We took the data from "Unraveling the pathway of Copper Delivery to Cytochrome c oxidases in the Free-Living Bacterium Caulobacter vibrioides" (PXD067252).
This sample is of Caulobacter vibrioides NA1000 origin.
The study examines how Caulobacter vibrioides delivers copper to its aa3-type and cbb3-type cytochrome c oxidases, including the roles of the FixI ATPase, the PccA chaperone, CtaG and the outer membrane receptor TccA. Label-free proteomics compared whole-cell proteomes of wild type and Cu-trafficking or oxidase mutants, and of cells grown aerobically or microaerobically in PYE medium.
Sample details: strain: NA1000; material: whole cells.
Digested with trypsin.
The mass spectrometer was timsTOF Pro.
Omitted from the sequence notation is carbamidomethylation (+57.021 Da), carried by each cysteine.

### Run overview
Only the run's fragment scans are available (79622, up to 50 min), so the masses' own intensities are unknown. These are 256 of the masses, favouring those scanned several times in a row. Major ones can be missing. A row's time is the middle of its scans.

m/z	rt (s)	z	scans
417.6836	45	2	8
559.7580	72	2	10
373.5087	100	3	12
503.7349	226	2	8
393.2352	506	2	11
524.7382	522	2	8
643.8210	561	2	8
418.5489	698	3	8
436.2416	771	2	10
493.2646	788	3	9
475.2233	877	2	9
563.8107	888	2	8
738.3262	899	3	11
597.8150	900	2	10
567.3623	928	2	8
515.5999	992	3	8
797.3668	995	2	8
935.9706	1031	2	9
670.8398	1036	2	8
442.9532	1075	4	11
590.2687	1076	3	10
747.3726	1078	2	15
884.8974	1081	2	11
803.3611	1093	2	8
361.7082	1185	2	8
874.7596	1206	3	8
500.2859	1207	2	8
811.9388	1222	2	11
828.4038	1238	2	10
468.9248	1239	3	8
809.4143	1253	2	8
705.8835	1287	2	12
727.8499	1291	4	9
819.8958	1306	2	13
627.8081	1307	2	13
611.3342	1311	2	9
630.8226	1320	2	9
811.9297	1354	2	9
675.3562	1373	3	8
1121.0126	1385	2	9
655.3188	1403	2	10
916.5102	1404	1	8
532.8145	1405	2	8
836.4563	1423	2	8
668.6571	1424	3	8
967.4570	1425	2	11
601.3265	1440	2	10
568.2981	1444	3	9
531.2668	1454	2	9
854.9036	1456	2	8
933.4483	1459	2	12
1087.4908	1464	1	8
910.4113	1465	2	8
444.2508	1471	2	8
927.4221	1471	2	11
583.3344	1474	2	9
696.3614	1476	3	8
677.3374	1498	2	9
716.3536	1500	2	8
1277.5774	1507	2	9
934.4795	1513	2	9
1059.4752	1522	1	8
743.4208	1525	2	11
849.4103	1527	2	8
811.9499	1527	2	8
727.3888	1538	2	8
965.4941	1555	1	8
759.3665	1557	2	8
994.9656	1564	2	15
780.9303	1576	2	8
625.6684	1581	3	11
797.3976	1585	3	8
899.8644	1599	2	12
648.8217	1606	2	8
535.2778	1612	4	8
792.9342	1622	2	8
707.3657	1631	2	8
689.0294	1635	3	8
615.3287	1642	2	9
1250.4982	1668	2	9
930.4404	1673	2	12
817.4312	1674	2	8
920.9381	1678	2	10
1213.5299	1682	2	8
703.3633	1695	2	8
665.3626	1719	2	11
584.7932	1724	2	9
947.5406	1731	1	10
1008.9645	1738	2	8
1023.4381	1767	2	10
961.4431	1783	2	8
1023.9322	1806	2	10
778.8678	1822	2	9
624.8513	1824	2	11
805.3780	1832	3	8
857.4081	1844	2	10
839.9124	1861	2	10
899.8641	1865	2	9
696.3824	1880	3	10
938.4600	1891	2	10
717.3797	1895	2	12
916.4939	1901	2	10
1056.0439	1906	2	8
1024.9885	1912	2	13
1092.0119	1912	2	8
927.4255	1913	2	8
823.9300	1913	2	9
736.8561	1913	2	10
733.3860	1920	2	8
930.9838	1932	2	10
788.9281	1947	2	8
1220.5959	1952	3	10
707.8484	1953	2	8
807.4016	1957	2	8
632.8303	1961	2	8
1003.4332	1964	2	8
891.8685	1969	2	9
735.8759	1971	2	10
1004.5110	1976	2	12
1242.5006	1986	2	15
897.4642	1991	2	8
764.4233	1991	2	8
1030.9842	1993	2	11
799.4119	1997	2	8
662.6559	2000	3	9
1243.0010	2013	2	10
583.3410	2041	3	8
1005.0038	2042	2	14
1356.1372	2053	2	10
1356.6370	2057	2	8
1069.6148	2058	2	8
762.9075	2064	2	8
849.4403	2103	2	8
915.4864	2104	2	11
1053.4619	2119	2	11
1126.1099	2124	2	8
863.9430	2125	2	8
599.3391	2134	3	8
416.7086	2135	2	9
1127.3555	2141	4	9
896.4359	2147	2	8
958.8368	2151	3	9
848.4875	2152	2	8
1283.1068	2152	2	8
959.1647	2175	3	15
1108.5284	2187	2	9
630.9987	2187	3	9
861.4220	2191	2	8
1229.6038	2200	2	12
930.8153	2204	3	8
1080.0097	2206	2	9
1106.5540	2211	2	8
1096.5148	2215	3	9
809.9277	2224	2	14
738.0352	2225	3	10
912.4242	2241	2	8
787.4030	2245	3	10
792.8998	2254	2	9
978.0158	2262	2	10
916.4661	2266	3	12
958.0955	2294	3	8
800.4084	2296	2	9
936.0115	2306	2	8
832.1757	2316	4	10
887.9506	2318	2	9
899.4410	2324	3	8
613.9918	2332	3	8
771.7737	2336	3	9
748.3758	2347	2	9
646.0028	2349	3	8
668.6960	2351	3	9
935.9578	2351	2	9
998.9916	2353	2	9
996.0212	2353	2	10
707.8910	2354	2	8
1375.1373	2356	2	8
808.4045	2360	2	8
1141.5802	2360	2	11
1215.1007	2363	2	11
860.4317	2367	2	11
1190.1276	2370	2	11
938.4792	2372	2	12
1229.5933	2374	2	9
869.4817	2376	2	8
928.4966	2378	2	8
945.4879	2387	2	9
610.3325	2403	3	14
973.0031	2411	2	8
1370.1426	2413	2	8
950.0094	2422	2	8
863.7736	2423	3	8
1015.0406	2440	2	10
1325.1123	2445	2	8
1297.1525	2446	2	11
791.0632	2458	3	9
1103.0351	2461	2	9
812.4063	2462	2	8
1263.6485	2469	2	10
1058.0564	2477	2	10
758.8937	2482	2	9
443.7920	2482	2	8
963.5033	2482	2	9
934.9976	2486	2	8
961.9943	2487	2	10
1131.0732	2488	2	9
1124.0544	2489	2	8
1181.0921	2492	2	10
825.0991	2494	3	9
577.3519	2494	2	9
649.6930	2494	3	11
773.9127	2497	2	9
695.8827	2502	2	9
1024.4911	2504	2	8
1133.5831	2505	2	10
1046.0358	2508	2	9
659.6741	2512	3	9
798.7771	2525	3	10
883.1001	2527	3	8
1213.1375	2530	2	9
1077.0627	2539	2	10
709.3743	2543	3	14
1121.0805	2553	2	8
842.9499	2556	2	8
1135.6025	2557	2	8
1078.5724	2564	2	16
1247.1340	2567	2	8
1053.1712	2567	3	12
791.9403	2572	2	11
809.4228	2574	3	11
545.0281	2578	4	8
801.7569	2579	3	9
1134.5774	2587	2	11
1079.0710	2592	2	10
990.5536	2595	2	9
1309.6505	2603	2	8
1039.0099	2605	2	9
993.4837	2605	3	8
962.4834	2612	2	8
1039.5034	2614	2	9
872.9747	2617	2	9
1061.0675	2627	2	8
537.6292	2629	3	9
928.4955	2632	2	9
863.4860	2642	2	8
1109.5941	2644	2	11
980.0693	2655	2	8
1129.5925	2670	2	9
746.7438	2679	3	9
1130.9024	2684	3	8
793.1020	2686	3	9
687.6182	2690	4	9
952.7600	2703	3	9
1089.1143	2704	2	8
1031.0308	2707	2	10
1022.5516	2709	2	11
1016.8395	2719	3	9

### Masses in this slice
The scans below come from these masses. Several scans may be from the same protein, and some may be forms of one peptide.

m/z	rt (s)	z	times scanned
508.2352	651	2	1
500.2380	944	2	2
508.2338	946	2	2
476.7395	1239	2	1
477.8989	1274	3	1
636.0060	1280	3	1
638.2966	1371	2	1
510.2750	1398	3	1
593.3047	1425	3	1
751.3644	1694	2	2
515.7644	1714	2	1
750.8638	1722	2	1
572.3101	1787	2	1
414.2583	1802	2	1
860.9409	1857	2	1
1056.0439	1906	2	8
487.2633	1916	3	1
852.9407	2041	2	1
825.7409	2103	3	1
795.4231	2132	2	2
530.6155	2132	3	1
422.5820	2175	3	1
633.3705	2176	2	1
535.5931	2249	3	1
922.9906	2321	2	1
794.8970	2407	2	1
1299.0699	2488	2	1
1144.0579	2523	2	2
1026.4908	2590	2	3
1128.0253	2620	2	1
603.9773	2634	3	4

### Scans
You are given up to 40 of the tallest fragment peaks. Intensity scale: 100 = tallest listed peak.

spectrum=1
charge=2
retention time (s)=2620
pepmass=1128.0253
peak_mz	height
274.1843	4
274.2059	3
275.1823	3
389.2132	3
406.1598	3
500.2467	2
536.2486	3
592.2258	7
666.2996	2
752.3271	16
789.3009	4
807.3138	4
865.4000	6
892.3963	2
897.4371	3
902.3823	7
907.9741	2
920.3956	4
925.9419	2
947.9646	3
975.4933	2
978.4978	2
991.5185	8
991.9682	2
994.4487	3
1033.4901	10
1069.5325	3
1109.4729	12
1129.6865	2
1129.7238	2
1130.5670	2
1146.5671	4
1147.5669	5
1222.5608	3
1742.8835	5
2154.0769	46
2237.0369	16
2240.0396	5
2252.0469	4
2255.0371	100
ID: FEEADGGTLLLDEISEM[Oxidation]DVR (prob. 99%)
Source protein: Transcriptional regulatory protein FlbD (flbD, P17899)
Peak assignments:
274.1843 → y2
389.2132 → y3
406.1598 → b3
536.2486 → y4
592.2258 → b5
752.3271 → y6
789.3009 → b8-H2O
807.3138 → b8
865.4000 → y7
902.3823 → b9-H2O
920.3956 → b9
994.4487 → y8
1033.4901 → b10
1109.4729 → y9
1146.5671 → b11
1147.5669 → b11 iso1
1222.5608 → y10
2255.0371 → p

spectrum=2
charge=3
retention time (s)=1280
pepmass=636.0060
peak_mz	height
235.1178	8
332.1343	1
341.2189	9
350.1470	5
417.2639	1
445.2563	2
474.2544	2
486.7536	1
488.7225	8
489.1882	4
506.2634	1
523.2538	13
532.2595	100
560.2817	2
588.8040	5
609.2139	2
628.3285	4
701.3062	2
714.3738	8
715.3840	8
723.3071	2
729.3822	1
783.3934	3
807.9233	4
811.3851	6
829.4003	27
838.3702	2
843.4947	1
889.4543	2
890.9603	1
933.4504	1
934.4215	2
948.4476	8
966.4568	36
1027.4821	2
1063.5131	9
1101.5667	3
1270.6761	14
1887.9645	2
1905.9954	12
ID: KYSAANGIEEKPISAEAK (prob. 60%); or another sequence or form (prob. 40%)
Source protein: Transcriptional regulatory protein FlbD (flbD, P17899), if the peptide is right
Peak assignments:
523.2538 → b10-H2O(2+)
532.2595 → b10(2+)
807.9233 → y16(2+)
843.4947 → y8
889.4543 → y17(2+)
1063.5131 → b10
1101.5667 → y10
1905.9954 → p

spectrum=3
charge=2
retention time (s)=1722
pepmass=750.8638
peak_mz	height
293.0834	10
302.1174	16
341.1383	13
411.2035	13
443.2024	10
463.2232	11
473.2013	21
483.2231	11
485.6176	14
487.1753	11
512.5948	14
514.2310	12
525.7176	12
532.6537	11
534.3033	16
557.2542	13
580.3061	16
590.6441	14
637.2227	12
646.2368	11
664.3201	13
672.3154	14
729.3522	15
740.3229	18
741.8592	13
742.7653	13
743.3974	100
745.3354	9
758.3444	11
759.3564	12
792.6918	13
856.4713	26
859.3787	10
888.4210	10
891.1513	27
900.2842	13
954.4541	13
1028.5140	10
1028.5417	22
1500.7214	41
ID: SAADQGDIPLAEADK (prob. 60%); or another sequence or form (prob. 40%)
Source protein: Deoxyribodipyrimidine photo-lyase (CCNA_01495, A0A0H3C7H5), if the peptide is right
Peak assignments:
473.2013 → b5
740.3229 → b8-H2O
741.8592 → p-H2O(2+)
743.3974 → y7
758.3444 → b8
856.4713 → y8
1028.5140 → y10
1500.7214 → p

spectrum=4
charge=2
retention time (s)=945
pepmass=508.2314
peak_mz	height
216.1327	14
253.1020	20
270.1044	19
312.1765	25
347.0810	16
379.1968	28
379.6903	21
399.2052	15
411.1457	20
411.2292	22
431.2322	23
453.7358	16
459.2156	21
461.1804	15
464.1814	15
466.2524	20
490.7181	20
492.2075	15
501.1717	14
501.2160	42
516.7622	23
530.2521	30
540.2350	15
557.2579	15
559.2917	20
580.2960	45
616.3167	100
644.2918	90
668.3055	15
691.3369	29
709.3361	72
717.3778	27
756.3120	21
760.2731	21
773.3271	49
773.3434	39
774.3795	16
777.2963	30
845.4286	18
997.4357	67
ID: ELENAM[Oxidation]HR (prob. 90%)
Source protein: Transcriptional regulatory protein FlbD (flbD, P17899)
Peak assignments:
312.1765 → y2
459.2156 → y3
466.2524 → y4-CH4SO
530.2521 → y4
540.2350 → b5-NH3
557.2579 → b5
580.2960 → y5-CH4SO
644.2918 → y5
709.3361 → y6-CH4SO
756.3120 → y6-NH3
773.3434 → y6

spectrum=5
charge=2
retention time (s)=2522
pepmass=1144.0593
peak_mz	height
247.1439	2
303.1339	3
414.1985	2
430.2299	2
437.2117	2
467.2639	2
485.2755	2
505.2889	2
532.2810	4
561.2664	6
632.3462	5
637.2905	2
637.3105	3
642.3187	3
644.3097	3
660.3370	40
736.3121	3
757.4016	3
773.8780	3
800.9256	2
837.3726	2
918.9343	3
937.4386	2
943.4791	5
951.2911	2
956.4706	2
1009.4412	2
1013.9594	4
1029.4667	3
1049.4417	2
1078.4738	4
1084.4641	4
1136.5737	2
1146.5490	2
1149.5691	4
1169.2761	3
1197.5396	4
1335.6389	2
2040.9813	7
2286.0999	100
ID: FVEQGVPSVFLM[Oxidation]TGFQNGGEK (prob. 90%)
Source protein: Aminopeptidase (CCNA_02933, A0A0H3CBT6)
Peak assignments:
247.1439 → b2
414.1985 → internal-VEQG
561.2664 → b5
642.3187 → b6-H2O
660.3370 → b6
757.4016 → b7
937.4386 → y9
943.4791 → b9
956.4706 → y18(2+)
1084.4641 → y10
1197.5396 → y11
2040.9813 → y19

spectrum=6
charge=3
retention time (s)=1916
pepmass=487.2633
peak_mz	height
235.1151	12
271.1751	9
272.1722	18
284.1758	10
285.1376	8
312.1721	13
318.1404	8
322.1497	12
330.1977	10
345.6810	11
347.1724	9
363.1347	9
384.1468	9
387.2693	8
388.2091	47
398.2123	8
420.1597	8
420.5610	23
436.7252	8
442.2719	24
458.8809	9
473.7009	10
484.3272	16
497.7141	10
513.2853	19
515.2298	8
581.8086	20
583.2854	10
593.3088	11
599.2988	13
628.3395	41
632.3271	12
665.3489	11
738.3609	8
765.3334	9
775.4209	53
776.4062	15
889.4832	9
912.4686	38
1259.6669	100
ID: LSPHLHFGEIGPR (prob. 99%)
Source protein: Deoxyribodipyrimidine photo-lyase (CCNA_01495, A0A0H3C7H5)
Peak assignments:
272.1722 → y2
285.1376 → internal-HF
312.1721 → y3-NH3
322.1497 → internal-SPH
388.2091 → y7(2+)
420.5610 → y11(3+)
442.2719 → y4
513.2853 → y9(2+)
581.8086 → y10(2+)
628.3395 → y6
632.3271 → internal-PHLHF
665.3489 → y12-NH3(2+)
775.4209 → y7
889.4832 → b8
912.4686 → y8
1259.6669 → y11

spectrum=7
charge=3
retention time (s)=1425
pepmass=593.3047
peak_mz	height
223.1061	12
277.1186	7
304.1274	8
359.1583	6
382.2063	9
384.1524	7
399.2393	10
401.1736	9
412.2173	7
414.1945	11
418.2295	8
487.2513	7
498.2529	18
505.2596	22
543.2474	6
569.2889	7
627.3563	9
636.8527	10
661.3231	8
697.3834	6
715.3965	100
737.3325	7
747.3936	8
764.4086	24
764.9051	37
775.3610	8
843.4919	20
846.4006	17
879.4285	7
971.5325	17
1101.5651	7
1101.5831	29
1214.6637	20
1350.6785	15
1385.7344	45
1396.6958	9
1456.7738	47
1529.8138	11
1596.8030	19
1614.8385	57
ID: YSAANGIEEKPISAEAK (prob. 99%)
Source protein: Transcriptional regulatory protein FlbD (flbD, P17899)
Peak assignments:
223.1061 → a2
304.1274 → b3-H2O
359.1583 → internal-SAEA
418.2295 → y4
487.2513 → y5-H2O
498.2529 → internal-PISAE
505.2596 → y5
697.3834 → y7-H2O
715.3965 → y7
764.4086 → y15(2+)
764.9051 → y15(2+) iso1
843.4919 → y8
1101.5831 → y10
1214.6637 → y11
1385.7344 → y13
1456.7738 → y14
1596.8030 → y16-H2O
1614.8385 → y16

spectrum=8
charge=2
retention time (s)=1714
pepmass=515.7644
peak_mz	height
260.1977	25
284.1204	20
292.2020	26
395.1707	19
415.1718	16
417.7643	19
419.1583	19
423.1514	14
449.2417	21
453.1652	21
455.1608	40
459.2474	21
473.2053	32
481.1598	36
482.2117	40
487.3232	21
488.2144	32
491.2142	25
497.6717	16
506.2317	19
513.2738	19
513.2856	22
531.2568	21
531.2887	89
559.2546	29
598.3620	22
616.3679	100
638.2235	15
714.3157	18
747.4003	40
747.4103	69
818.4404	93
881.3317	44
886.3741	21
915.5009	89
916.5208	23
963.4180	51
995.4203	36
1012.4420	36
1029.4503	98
ID: DPAMEQVIK (prob. 99%)
Source protein: Transcriptional regulatory protein FlbD (flbD, P17899)
Peak assignments:
260.1977 → y2
284.1204 → b3
415.1718 → b4
449.2417 → y8-H2O(2+)
487.3232 → y4
598.3620 → y5-H2O
616.3679 → y5
747.4103 → y6
818.4404 → y7
915.5009 → y8

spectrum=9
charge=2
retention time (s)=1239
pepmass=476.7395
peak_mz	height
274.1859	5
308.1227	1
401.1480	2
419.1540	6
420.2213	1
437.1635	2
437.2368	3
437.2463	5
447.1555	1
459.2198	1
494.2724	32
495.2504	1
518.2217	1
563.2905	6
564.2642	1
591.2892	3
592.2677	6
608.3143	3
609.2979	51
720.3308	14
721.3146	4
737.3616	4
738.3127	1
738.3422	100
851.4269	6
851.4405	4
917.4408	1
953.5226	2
ID: TLESEAFR (prob. 45%); or another sequence or form (prob. 55%)
Peak assignments:
591.2892 → y5-H2O
592.2677 → y5-NH3
609.2979 → y5
720.3308 → y6-H2O
721.3146 → y6-NH3
738.3422 → y6
851.4269 → y7

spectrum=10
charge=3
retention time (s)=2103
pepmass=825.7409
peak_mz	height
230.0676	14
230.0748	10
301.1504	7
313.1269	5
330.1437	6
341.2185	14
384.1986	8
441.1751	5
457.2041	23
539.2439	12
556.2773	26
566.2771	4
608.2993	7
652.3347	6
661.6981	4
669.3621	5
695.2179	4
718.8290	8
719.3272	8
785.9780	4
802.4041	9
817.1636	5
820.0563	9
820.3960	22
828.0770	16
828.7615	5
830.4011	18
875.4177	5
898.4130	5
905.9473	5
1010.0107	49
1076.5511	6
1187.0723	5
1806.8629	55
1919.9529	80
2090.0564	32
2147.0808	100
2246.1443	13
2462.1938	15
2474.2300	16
ID: none found

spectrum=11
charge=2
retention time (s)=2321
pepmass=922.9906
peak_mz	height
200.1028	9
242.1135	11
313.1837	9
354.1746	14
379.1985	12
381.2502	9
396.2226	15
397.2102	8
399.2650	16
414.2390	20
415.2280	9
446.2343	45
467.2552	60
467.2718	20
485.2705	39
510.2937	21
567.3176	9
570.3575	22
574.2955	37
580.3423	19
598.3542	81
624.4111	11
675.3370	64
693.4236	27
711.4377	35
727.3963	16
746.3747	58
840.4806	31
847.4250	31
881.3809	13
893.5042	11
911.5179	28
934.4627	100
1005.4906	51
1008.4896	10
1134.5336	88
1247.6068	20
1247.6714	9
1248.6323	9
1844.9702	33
ID: AQITALLEASTATQAEAR (prob. 99%)
Source protein: DNA recombination protein RmuC homolog (CCNA_00272, A0A0H3C465)
Peak assignments:
200.1028 → b2
313.1837 → b3
396.2226 → b4-H2O
397.2102 → b4-NH3
414.2390 → b4
446.2343 → y4
467.2552 → b5-H2O
485.2705 → b5
570.3575 → a6
574.2955 → y5
580.3423 → b6-H2O
598.3542 → b6
675.3370 → y6
693.4236 → b7-H2O
711.4377 → b7
746.3747 → y7
840.4806 → b8
847.4250 → y8
893.5042 → b9-H2O
911.5179 → b9
934.4627 → y9
1005.4906 → y10
1134.5336 → y11
1247.6068 → y12
1844.9702 → p

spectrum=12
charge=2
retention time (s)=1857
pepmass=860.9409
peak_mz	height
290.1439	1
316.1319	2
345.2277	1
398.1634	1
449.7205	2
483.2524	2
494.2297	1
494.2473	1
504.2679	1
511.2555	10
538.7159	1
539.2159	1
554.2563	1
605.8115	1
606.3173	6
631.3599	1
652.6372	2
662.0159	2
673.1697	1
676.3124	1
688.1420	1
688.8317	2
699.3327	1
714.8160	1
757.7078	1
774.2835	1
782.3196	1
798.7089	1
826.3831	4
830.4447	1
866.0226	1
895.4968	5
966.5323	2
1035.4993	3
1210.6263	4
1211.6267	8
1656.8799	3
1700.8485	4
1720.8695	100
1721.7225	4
ID: LPDGQPM[Oxidation]APAPDVAVAR (prob. 90%)
Source protein: Transcriptional regulatory protein FlbD (flbD, P17899)
Peak assignments:
345.2277 → y3
494.2297 → b5-NH3
511.2555 → b5
605.8115 → y12(2+)
826.3831 → b8
895.4968 → y9
966.5323 → y10
1210.6263 → y12
1720.8695 → p

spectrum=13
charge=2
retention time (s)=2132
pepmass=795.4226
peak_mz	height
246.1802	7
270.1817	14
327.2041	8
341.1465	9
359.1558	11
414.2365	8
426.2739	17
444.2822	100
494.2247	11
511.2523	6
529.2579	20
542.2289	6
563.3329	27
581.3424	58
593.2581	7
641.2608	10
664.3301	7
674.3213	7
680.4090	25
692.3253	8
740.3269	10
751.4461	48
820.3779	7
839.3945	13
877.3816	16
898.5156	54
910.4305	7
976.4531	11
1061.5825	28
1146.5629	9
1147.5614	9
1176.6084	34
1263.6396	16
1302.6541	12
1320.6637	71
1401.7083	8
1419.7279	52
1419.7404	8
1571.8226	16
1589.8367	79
ID: GLVGSDYFAVHPTVK (prob. 99%)
Source protein: Aminopeptidase (CCNA_02933, A0A0H3CBT6)
Peak assignments:
246.1802 → y2
270.1817 → b3
327.2041 → b4
359.1558 → internal-VGSD
414.2365 → b5
426.2739 → y4-H2O
444.2822 → y4
511.2523 → b6-H2O
529.2579 → b6
563.3329 → y5-H2O
581.3424 → y5
664.3301 → a7
674.3213 → b7-H2O
680.4090 → y6
692.3253 → b7
751.4461 → y7
839.3945 → b8
898.5156 → y8
910.4305 → b9
1061.5825 → y9
1146.5629 → b11
1147.5614 → b11 iso1
1176.6084 → y10
1263.6396 → y11
1302.6541 → y12-H2O
1320.6637 → y12
1401.7083 → y13-H2O
1419.7279 → y13
1589.8367 → p

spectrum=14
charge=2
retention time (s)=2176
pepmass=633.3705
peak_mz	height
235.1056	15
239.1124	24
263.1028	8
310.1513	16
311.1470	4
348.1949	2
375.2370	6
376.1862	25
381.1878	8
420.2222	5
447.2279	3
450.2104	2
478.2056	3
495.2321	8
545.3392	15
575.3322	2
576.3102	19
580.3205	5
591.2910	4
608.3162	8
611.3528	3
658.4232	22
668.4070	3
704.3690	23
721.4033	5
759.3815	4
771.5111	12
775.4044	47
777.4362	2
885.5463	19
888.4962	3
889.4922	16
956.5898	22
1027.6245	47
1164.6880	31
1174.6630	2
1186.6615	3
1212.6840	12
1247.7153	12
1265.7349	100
ID: THAANILGISIR (prob. 99%)
Source protein: Transcriptional regulatory protein FlbD (flbD, P17899)
Peak assignments:
239.1124 → b2
310.1513 → b3
375.2370 → y3
381.1878 → b4
478.2056 → b5-NH3
495.2321 → b5
545.3392 → y5
580.3205 → a6
591.2910 → b6-NH3
608.3162 → b6
658.4232 → y6
704.3690 → b7-NH3
721.4033 → b7
771.5111 → y7
885.5463 → y8
956.5898 → y9
1027.6245 → y10
1164.6880 → y11
1265.7349 → p
Further peaks fit a co-eluting peptide: DFLIAQGVSSAR, 2+, precursor 632.34. Ions: b2 263.1028, b3 376.1862, y4 420.2222, y6 576.3102, y8 775.4044, y9 888.4962

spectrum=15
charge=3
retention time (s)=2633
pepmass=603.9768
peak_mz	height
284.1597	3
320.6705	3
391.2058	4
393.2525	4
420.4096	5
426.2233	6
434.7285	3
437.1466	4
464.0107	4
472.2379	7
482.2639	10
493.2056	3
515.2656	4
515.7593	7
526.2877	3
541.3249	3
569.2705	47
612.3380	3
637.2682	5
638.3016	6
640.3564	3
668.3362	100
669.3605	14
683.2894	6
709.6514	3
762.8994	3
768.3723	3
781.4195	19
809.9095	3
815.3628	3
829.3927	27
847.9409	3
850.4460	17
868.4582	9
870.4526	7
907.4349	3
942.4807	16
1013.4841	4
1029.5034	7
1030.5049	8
ID: ERPADVISLCEFFVK (prob. 99%)
Source protein: Transcriptional regulatory protein FlbD (flbD, P17899)
Peak assignments:
393.2525 → y3
426.2233 → b8-NH3(2+)
434.7285 → b8(2+)
482.2639 → b9-H2O(2+)
515.2656 → y8(2+)
569.2705 → b5
612.3380 → y10-H2O(2+)
668.3362 → b6
669.3605 → y5
762.8994 → y13(2+)
781.4195 → b7
829.3927 → y6
850.4460 → b8-H2O
868.4582 → b8
942.4807 → y7
1029.5034 → y8
1030.5049 → y8 iso1

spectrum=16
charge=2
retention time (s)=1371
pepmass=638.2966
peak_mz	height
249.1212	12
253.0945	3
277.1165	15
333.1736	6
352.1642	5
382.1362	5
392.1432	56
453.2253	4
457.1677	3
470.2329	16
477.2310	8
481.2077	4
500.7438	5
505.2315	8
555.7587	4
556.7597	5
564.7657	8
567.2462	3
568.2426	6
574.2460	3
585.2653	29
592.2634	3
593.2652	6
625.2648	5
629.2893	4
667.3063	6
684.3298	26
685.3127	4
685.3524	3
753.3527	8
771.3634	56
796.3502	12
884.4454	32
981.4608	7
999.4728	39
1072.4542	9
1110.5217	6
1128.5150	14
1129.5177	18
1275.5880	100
ID: FEDLSVDHEGK (prob. 99%)
Source protein: DNA recombination protein RmuC homolog (CCNA_00272, A0A0H3C465)
Peak assignments:
249.1212 → a2
253.0945 → internal-DH
277.1165 → b2
333.1736 → y3
382.1362 → internal-DHE
392.1432 → b3
470.2329 → y4
477.2310 → a4
505.2315 → b4
555.7587 → y10-H2O(2+)
564.7657 → y10(2+)
567.2462 → y5-H2O
568.2426 → y5-NH3
574.2460 → b5-H2O
585.2653 → y5
592.2634 → b5
629.2893 → p-H2O(2+)
667.3063 → y6-NH3
684.3298 → y6
753.3527 → y7-H2O
771.3634 → y7
884.4454 → y8
981.4608 → y9-H2O
999.4728 → y9
1072.4542 → b9
1110.5217 → y10-H2O
1128.5150 → y10
1129.5177 → y10 iso1
1275.5880 → p

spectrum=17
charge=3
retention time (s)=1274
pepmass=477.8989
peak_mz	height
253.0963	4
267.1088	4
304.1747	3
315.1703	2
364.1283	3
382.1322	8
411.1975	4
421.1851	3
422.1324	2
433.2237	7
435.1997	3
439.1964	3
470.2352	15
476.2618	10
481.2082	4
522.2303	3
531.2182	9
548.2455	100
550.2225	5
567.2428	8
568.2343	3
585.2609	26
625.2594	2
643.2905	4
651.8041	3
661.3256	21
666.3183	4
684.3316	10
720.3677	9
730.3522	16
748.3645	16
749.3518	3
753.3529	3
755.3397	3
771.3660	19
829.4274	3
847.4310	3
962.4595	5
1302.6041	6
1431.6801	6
Against scan 16, this peptide measures about 156.10 Da heavier. Recurring here: that scan's y4, y5, y6 and y7. Shifted by that mass: scan 16's b2 to 433.2237 (b3 here), b3 to 548.2455 (b4 here), b4 to 661.3256 (b5 here), b5 to 748.3645 (b6 here).
ID: RFEDLSVDHEGK (prob. 99%)
Source protein: DNA recombination protein RmuC homolog (CCNA_00272, A0A0H3C465)
Peak assignments:
267.1088 → internal-HE
304.1747 → b2
315.1703 → y3-H2O
433.2237 → b3
439.1964 → internal-SVDH
470.2352 → y4
531.2182 → b4-NH3
548.2455 → b4
567.2428 → y5-H2O
568.2343 → y5-NH3
585.2609 → y5
643.2905 → b11(2+)
661.3256 → b5
666.3183 → y6-H2O
684.3316 → y6
720.3677 → a6
730.3522 → b6-H2O
748.3645 → b6
753.3529 → y7-H2O
771.3660 → y7
829.4274 → b7-H2O
847.4310 → b7
962.4595 → b8
1431.6801 → p

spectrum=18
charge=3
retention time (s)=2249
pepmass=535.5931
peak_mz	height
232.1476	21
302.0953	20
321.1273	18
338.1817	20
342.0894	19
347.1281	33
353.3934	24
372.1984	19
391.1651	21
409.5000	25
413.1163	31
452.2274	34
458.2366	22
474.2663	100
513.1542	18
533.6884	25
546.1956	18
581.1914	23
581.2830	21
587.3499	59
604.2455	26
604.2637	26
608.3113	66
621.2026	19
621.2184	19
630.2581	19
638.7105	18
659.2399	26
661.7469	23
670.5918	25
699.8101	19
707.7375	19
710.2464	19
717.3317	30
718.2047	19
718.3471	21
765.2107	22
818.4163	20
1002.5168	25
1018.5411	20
ID: THM[Oxidation]AFLADDLLEGR (prob. 90%)
Source protein: Aminopeptidase (CCNA_02933, A0A0H3CBT6)
Peak assignments:
474.2663 → y4
587.3499 → y5
604.2637 → b5
717.3317 → b6

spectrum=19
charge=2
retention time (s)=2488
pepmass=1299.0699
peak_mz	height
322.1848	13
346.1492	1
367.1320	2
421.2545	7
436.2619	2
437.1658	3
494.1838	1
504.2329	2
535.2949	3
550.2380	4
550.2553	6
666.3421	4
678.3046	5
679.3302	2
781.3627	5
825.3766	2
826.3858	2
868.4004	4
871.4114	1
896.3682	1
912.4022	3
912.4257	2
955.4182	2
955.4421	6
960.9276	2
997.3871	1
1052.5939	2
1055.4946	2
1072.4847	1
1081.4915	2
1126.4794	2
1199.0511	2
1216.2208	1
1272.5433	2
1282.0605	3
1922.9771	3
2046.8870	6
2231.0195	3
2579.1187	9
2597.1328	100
ID: no peptide assigned
A peptide near this m/z would explain some peaks: DSYAIGAFSSEGNNEVSSDMNVFR, 2+, precursor 1298.57. Ions: y2 322.1848, y3 421.2545, b4 437.1658, y4 535.2949, y5 666.3421, b7 678.3046, y6 781.3627, b8 825.3766, y7 868.4004, y19 2046.8870

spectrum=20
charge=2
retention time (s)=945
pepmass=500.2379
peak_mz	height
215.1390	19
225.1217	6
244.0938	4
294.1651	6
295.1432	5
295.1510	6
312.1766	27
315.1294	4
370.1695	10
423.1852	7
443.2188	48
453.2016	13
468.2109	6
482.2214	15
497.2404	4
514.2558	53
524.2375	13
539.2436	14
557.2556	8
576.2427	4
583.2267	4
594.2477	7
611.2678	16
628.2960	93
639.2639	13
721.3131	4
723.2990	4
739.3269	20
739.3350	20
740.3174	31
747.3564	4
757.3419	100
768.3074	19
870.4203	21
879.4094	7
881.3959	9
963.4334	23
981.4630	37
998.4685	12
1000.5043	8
Relative to scan 4, this peptide measures about 15.99 Da lighter. Recurring here: that scan's b5 and y2. Shifted by that mass: scan 4's y3 to 443.2188, y4 to 514.2558, y5 to 628.2960, y6 to 757.3419.
ID: ELENAMHR (prob. 99%)
Source protein: Transcriptional regulatory protein FlbD (flbD, P17899)
Peak assignments:
215.1390 → a2
225.1217 → b2-H2O
244.0938 → internal-EN
294.1651 → y2-H2O
295.1510 → y2-NH3
312.1766 → y2
315.1294 → internal-ENA
370.1695 → y6-H2O(2+)
443.2188 → y3
468.2109 → b4-H2O
514.2558 → y4
539.2436 → b5-H2O
557.2556 → b5
611.2678 → y5-NH3
628.2960 → y5
739.3269 → y6-H2O
740.3174 → y6-NH3
757.3419 → y6
870.4203 → y7

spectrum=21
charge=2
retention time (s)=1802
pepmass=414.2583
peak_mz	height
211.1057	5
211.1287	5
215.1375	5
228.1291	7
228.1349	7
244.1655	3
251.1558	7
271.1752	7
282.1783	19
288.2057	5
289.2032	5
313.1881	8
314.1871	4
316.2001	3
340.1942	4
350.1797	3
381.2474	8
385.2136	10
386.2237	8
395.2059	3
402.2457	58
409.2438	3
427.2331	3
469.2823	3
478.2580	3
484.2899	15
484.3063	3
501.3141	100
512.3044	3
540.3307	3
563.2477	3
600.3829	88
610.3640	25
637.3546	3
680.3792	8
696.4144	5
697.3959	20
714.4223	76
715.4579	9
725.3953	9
ID: LNVVNLR (prob. 99%)
Source protein: Transcriptional regulatory protein FlbD (flbD, P17899)
Peak assignments:
211.1057 → b2-NH3
228.1349 → b2
271.1752 → y2-NH3
288.2057 → y2
313.1881 → internal-NVV
402.2457 → y3
409.2438 → b4-NH3
427.2331 → internal-NVVN
484.2899 → y4-NH3
501.3141 → y4
600.3829 → y5
697.3959 → y6-NH3
714.4223 → y6

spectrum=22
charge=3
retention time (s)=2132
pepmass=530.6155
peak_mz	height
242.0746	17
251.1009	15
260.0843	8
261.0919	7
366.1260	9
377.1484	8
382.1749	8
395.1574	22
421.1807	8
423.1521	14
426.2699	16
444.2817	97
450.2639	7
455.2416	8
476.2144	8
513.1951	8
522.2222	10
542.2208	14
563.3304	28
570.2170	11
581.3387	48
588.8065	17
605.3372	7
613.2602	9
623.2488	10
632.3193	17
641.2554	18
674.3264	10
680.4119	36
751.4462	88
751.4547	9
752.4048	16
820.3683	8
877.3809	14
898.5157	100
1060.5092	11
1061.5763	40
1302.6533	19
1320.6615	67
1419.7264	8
Same neutral mass as scan 13, at another charge and at about the same time. Recurring here: that scan's y4, y5, y6, y7, y8, y9, y12 and y13.
ID: GLVGSDYFAVHPTVK (prob. 99%)
Source protein: Aminopeptidase (CCNA_02933, A0A0H3CBT6)
Peak assignments:
382.1749 → internal-YFA
423.1521 → internal-GSDY
426.2699 → y4-H2O
444.2817 → y4
455.2416 → internal-FAVH
513.1951 → internal-SDYF
563.3304 → y5-H2O
581.3387 → y5
588.8065 → y10(2+)
632.3193 → y11(2+)
680.4119 → y6
751.4462 → y7
898.5157 → y8
1061.5763 → y9
1302.6533 → y12-H2O
1320.6615 → y12
1419.7264 → y13

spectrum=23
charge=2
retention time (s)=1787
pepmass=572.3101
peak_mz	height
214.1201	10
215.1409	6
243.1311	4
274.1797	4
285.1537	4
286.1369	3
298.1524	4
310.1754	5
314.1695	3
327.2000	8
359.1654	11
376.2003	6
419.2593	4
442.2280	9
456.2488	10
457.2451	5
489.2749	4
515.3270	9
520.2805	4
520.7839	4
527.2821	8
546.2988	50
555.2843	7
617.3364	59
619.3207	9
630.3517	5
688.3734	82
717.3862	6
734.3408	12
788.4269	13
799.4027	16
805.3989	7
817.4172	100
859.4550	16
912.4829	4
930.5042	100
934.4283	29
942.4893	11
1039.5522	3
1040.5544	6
ID: NVLEAAGLNSR (prob. 99%)
Source protein: DNA recombination protein RmuC homolog (CCNA_00272, A0A0H3C465)
Peak assignments:
214.1201 → b2
285.1537 → internal-GLN
310.1754 → b3-NH3
314.1695 → internal-LEA
327.2000 → b3
359.1654 → y3-NH3
376.2003 → y3
456.2488 → b4
457.2451 → y9-NH3(2+)
489.2749 → y4
527.2821 → b5
546.2988 → y5
617.3364 → y6
688.3734 → y7
799.4027 → y8-H2O
817.4172 → y8
912.4829 → y9-H2O
930.5042 → y9

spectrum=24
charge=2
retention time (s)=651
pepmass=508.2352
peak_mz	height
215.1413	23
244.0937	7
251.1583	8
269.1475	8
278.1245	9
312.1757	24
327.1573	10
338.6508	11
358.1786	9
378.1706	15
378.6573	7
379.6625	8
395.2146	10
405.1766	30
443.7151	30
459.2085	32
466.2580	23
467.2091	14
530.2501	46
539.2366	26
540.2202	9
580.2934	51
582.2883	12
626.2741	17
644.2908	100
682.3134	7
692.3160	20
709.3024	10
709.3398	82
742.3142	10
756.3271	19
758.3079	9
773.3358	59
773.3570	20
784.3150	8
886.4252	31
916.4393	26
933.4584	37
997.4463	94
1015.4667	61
Same precursor as scan 4, but 5 min earlier. Recurring here: scan 4's y2, y3, y4, y5 and y6.
ID: ELENAM[Oxidation]HR (prob. 99%)
Source protein: Transcriptional regulatory protein FlbD (flbD, P17899)
Peak assignments:
215.1413 → a2
312.1757 → y2
378.1706 → y6-H2O(2+)
378.6573 → y6-NH3(2+)
395.2146 → y3-CH4SO
443.7151 → y7(2+)
459.2085 → y3
530.2501 → y4
539.2366 → b5-H2O
540.2202 → b5-NH3
580.2934 → y5-CH4SO
644.2908 → y5
709.3398 → y6-CH4SO
773.3358 → y6
886.4252 → y7
1015.4667 → p

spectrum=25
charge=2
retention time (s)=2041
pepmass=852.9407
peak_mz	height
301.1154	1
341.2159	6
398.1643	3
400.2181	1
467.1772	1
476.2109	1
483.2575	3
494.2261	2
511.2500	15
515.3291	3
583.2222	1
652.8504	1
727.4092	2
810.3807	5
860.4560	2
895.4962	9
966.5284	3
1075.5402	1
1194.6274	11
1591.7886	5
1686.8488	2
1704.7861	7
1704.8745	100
Compared with scan 12, the neutral mass is about 16.00 Da lighter. Recurring here: scan 12's b5, y9 and y10. Shifted by that mass: scan 12's b8 to 810.3807, y12 to 1194.6274.
ID: LPDGQPMAPAPDVAVAR (prob. 90%)
Source protein: Transcriptional regulatory protein FlbD (flbD, P17899)
Peak assignments:
301.1154 → internal-DGQ
341.2159 → internal-VAVA
398.1643 → internal-PDGQ
483.2575 → a5
494.2261 → b5-NH3
511.2500 → b5
515.3291 → y5
727.4092 → y7
810.3807 → b8
895.4962 → y9
966.5284 → y10
1194.6274 → y12
1591.7886 → y16
1704.8745 → p

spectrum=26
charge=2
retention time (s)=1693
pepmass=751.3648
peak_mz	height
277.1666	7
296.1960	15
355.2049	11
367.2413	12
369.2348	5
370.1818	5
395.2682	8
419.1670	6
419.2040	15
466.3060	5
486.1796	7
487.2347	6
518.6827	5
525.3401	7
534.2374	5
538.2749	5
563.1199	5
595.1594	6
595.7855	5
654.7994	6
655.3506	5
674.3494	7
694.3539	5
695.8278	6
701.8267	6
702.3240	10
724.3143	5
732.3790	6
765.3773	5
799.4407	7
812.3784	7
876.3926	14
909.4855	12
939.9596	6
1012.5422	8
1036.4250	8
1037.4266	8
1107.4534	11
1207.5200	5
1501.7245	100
ID: VPVVACGVDADPM[Oxidation]R (prob. 99%)
Source protein: Transcriptional regulatory protein FlbD (flbD, P17899)
Peak assignments:
296.1960 → b3
395.2682 → b4
419.2040 → y3
466.3060 → b5
534.2374 → y4
701.8267 → y13(2+)
876.3926 → y8
1036.4250 → y9
1037.4266 → y9 iso1
1107.4534 → y10
1501.7245 → p

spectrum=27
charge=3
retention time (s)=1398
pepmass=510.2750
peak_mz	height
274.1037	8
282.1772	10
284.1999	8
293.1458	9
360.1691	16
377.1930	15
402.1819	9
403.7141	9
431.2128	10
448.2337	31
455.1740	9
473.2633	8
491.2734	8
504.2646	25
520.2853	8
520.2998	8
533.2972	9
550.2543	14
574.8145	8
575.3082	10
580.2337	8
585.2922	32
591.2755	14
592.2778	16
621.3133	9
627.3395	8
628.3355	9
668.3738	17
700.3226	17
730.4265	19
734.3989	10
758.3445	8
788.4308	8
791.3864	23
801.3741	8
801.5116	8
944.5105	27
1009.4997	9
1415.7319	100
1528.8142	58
ID: LYSRPIVDHAMAR (prob. 99%)
Source protein: Deoxyribodipyrimidine photo-lyase (CCNA_01495, A0A0H3C7H5)
Peak assignments:
293.1458 → y5(2+)
360.1691 → y3-NH3
377.1930 → y3
431.2128 → y4-NH3
448.2337 → y4
455.1740 → internal-DHAM
504.2646 → p-H2O(3+)
520.2853 → b4
574.8145 → y10-NH3(2+)
585.2922 → y5
700.3226 → y6
730.4265 → b6
944.5105 → b8
1415.7319 → y12
1528.8142 → p

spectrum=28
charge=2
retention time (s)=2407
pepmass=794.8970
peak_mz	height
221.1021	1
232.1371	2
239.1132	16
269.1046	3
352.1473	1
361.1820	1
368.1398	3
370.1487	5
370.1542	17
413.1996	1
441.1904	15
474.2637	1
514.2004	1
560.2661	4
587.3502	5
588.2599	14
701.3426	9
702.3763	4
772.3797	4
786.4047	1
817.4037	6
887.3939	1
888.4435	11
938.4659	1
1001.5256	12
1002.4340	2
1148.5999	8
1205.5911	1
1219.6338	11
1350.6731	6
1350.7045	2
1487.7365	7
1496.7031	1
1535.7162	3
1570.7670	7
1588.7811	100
Against scan 18, this peptide measures about 15.98 Da lighter. The peaks in common include scan 18's y4 and y5. Moved by the same mass: that scan's b6 to 701.3426.
ID: THMAFLADDLLEGR (prob. 99%)
Source protein: Aminopeptidase (CCNA_02933, A0A0H3CBT6)
Peak assignments:
221.1021 → b2-H2O
232.1371 → y2
239.1132 → b2
269.1046 → internal-HM
352.1473 → b3-H2O
361.1820 → y3
370.1542 → b3
441.1904 → b4
474.2637 → y4
560.2661 → a5
587.3502 → y5
588.2599 → b5
701.3426 → b6
702.3763 → y6
772.3797 → b7
817.4037 → y7
888.4435 → y8
1001.5256 → y9
1002.4340 → b9
1148.5999 → y10
1219.6338 → y11
1350.6731 → y12
1487.7365 → y13
1588.7811 → p

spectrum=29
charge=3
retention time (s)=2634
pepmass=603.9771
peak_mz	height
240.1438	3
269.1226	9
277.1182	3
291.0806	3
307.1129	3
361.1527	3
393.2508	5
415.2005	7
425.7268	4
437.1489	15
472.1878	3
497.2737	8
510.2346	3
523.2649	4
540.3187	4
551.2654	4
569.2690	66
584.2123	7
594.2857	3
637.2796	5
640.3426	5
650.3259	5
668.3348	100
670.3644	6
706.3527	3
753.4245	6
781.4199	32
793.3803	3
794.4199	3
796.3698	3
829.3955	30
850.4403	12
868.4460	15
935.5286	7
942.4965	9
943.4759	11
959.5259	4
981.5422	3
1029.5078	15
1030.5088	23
The same precursor as scan 15 and at about the same time. Shared peaks include that scan's b5, b6, b7, b8, y3, y6 and y8.
ID: ERPADVISLCEFFVK (prob. 99%)
Source protein: Transcriptional regulatory protein FlbD (flbD, P17899)
Peak assignments:
269.1226 → b2-NH3
277.1182 → internal-EF
361.1527 → internal-SLC
393.2508 → y3
415.2005 → y6(2+)
425.7268 → b8-H2O(2+)
437.1489 → internal-CEF
540.3187 → y4
551.2654 → b5-H2O
569.2690 → b5
640.3426 → a6
650.3259 → b6-H2O
668.3348 → b6
753.4245 → a7
781.4199 → b7
829.3955 → y6
850.4403 → b8-H2O
868.4460 → b8
981.5422 → b9
1029.5078 → y8

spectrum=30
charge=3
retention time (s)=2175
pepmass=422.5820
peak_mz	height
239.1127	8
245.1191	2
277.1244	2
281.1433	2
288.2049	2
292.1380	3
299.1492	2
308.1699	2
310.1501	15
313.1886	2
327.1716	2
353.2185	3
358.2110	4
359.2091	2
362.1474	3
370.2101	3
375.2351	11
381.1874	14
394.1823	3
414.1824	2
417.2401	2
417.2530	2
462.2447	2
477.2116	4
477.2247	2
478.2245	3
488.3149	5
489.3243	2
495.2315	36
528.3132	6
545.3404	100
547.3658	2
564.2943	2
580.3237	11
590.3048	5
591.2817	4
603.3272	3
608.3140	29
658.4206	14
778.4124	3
The same neutral mass as scan 14, in a different charge state and at about the same time. Shared peaks include scan 14's b2, b3, b4, b5, b6, y3, y5 and y6.
ID: THAANILGISIR (prob. 99%)
Source protein: Transcriptional regulatory protein FlbD (flbD, P17899)
Peak assignments:
239.1127 → b2
288.2049 → y2
292.1380 → b3-H2O
310.1501 → b3
358.2110 → y3-NH3
370.2101 → internal-AANI
375.2351 → y3
381.1874 → b4
394.1823 → internal-HAAN
477.2247 → b5-H2O
488.3149 → y4
495.2315 → b5
528.3132 → y5-NH3
545.3404 → y5
590.3048 → b6-H2O
591.2817 → b6-NH3
608.3140 → b6
658.4206 → y6
778.4124 → b8

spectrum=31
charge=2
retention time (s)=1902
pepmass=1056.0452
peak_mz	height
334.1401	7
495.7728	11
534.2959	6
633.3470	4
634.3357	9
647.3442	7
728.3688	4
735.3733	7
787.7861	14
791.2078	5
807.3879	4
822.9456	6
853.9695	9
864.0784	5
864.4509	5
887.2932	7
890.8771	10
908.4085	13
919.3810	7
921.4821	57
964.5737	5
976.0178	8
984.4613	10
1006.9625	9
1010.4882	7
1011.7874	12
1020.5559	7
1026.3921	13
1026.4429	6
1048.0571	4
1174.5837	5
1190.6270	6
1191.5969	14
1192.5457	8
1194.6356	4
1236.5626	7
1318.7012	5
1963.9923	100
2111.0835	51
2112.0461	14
ID: LKEYSDAGVQVPPPQGGVGAAA (prob. 60%); or another sequence or form (prob. 40%)
Source protein: Transcriptional regulatory protein FlbD (flbD, P17899), if the peptide is right
Peak assignments:
534.2959 → b4
807.3879 → b7
921.4821 → y11
976.0178 → b20(2+)
1020.5559 → y12
1190.6270 → b11
2111.0835 → p

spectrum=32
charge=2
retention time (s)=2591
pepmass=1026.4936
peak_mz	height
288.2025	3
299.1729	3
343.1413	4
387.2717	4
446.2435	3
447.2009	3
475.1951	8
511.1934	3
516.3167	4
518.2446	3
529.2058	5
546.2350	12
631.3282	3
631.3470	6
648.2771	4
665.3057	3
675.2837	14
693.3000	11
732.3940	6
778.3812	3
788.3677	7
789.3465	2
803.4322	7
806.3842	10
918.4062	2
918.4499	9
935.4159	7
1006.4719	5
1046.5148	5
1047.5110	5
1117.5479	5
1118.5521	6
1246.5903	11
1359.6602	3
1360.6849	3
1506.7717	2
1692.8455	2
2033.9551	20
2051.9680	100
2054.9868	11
ID: CSLNAFLEAQDATDEVLR (prob. 99%)
Source protein: DNA recombination protein RmuC homolog (CCNA_00272, A0A0H3C465)
Peak assignments:
288.2025 → y2
299.1729 → internal-LNA
343.1413 → b3-H2O
387.2717 → y3
446.2435 → internal-LNAF
447.2009 → a4
475.1951 → b4
516.3167 → y4
529.2058 → b5-NH3
546.2350 → b5
631.3470 → y5
665.3057 → a6
675.2837 → b6-H2O
693.3000 → b6
732.3940 → y6
788.3677 → b7-H2O
789.3465 → b7-NH3
803.4322 → y7
806.3842 → b7
918.4062 → b8-NH3
918.4499 → y8
935.4159 → b8
1006.4719 → b9
1046.5148 → y9
1047.5110 → y9 iso1
1117.5479 → y10
1118.5521 → y10 iso1
1246.5903 → y11
1359.6602 → y12
1506.7717 → y13
2051.9680 → p

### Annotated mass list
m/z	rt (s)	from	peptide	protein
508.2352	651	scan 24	ELENAM[Oxidation]HR	flbD
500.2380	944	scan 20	ELENAMHR	flbD
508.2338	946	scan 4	ELENAM[Oxidation]HR	flbD
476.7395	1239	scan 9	TLESEAFR (only a guess)	-
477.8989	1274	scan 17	RFEDLSVDHEGK	DNA recombination protein RmuC homolog (A0A0H3C465)
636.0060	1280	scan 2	KYSAANGIEEKPISAEAK (uncertain)	flbD, if the peptide is right
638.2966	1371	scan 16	FEDLSVDHEGK	DNA recombination protein RmuC homolog (A0A0H3C465)
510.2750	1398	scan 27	LYSRPIVDHAMAR	Deoxyribodipyrimidine photo-lyase (A0A0H3C7H5)
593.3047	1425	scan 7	YSAANGIEEKPISAEAK	flbD
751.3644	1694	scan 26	VPVVACGVDADPM[Oxidation]R	flbD
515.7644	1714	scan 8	DPAMEQVIK	flbD
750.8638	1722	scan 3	SAADQGDIPLAEADK (uncertain)	Deoxyribodipyrimidine photo-lyase (A0A0H3C7H5), if the peptide is right
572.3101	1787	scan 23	NVLEAAGLNSR	DNA recombination protein RmuC homolog (A0A0H3C465)
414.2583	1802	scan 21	LNVVNLR	flbD
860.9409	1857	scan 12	LPDGQPM[Oxidation]APAPDVAVAR	flbD
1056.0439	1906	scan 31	LKEYSDAGVQVPPPQGGVGAAA (uncertain)	flbD, if the peptide is right
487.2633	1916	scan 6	LSPHLHFGEIGPR	Deoxyribodipyrimidine photo-lyase (A0A0H3C7H5)
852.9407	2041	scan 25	LPDGQPMAPAPDVAVAR	flbD
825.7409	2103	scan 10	unknown	-
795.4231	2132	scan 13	GLVGSDYFAVHPTVK	Aminopeptidase (A0A0H3CBT6)
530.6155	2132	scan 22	GLVGSDYFAVHPTVK	Aminopeptidase (A0A0H3CBT6)
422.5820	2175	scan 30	THAANILGISIR	flbD
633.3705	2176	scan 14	THAANILGISIR	flbD
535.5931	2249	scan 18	THM[Oxidation]AFLADDLLEGR	Aminopeptidase (A0A0H3CBT6)
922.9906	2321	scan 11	AQITALLEASTATQAEAR	DNA recombination protein RmuC homolog (A0A0H3C465)
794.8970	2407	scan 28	THMAFLADDLLEGR	Aminopeptidase (A0A0H3CBT6)
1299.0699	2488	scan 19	unknown	-
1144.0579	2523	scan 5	FVEQGVPSVFLM[Oxidation]TGFQNGGEK	Aminopeptidase (A0A0H3CBT6)
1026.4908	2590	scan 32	CSLNAFLEAQDATDEVLR	DNA recombination protein RmuC homolog (A0A0H3C465)
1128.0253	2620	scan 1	FEEADGGTLLLDEISEM[Oxidation]DVR	flbD
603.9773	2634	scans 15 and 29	ERPADVISLCEFFVK	flbD

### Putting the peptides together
- Scans 1, 4, 7, 8, 12, 14, 15, 20, 21, 24, 25, 26, 29 and 30: 9 peptides of Transcriptional regulatory protein FlbD (flbD, P17899). These scans cover residues 71-84, 124-132, 208-227, 281-287, 293-307, 309-325, 339-346, 363-379 and 417-428 of its 455 residues. Scans 2 and 31 may belong here too.
- Scans 5, 13, 18, 22 and 28: 3 peptides of Aminopeptidase (CCNA_02933, A0A0H3CBT6). These scans cover residues 58-71, 402-416 and 482-502 of its 571 residues.
- Scans 6 and 27: 2 peptides of Deoxyribodipyrimidine photo-lyase (CCNA_01495, A0A0H3C7H5). These scans cover residues 251-263 and 461-473 of its 483 residues. Scan 3 may belong here too.
- Scans 11, 16, 17, 23 and 32: 5 peptides of DNA recombination protein RmuC homolog (CCNA_00272, A0A0H3C465). These scans cover residues 135-152, 175-185, 221-238 and 383-394 of its 429 residues.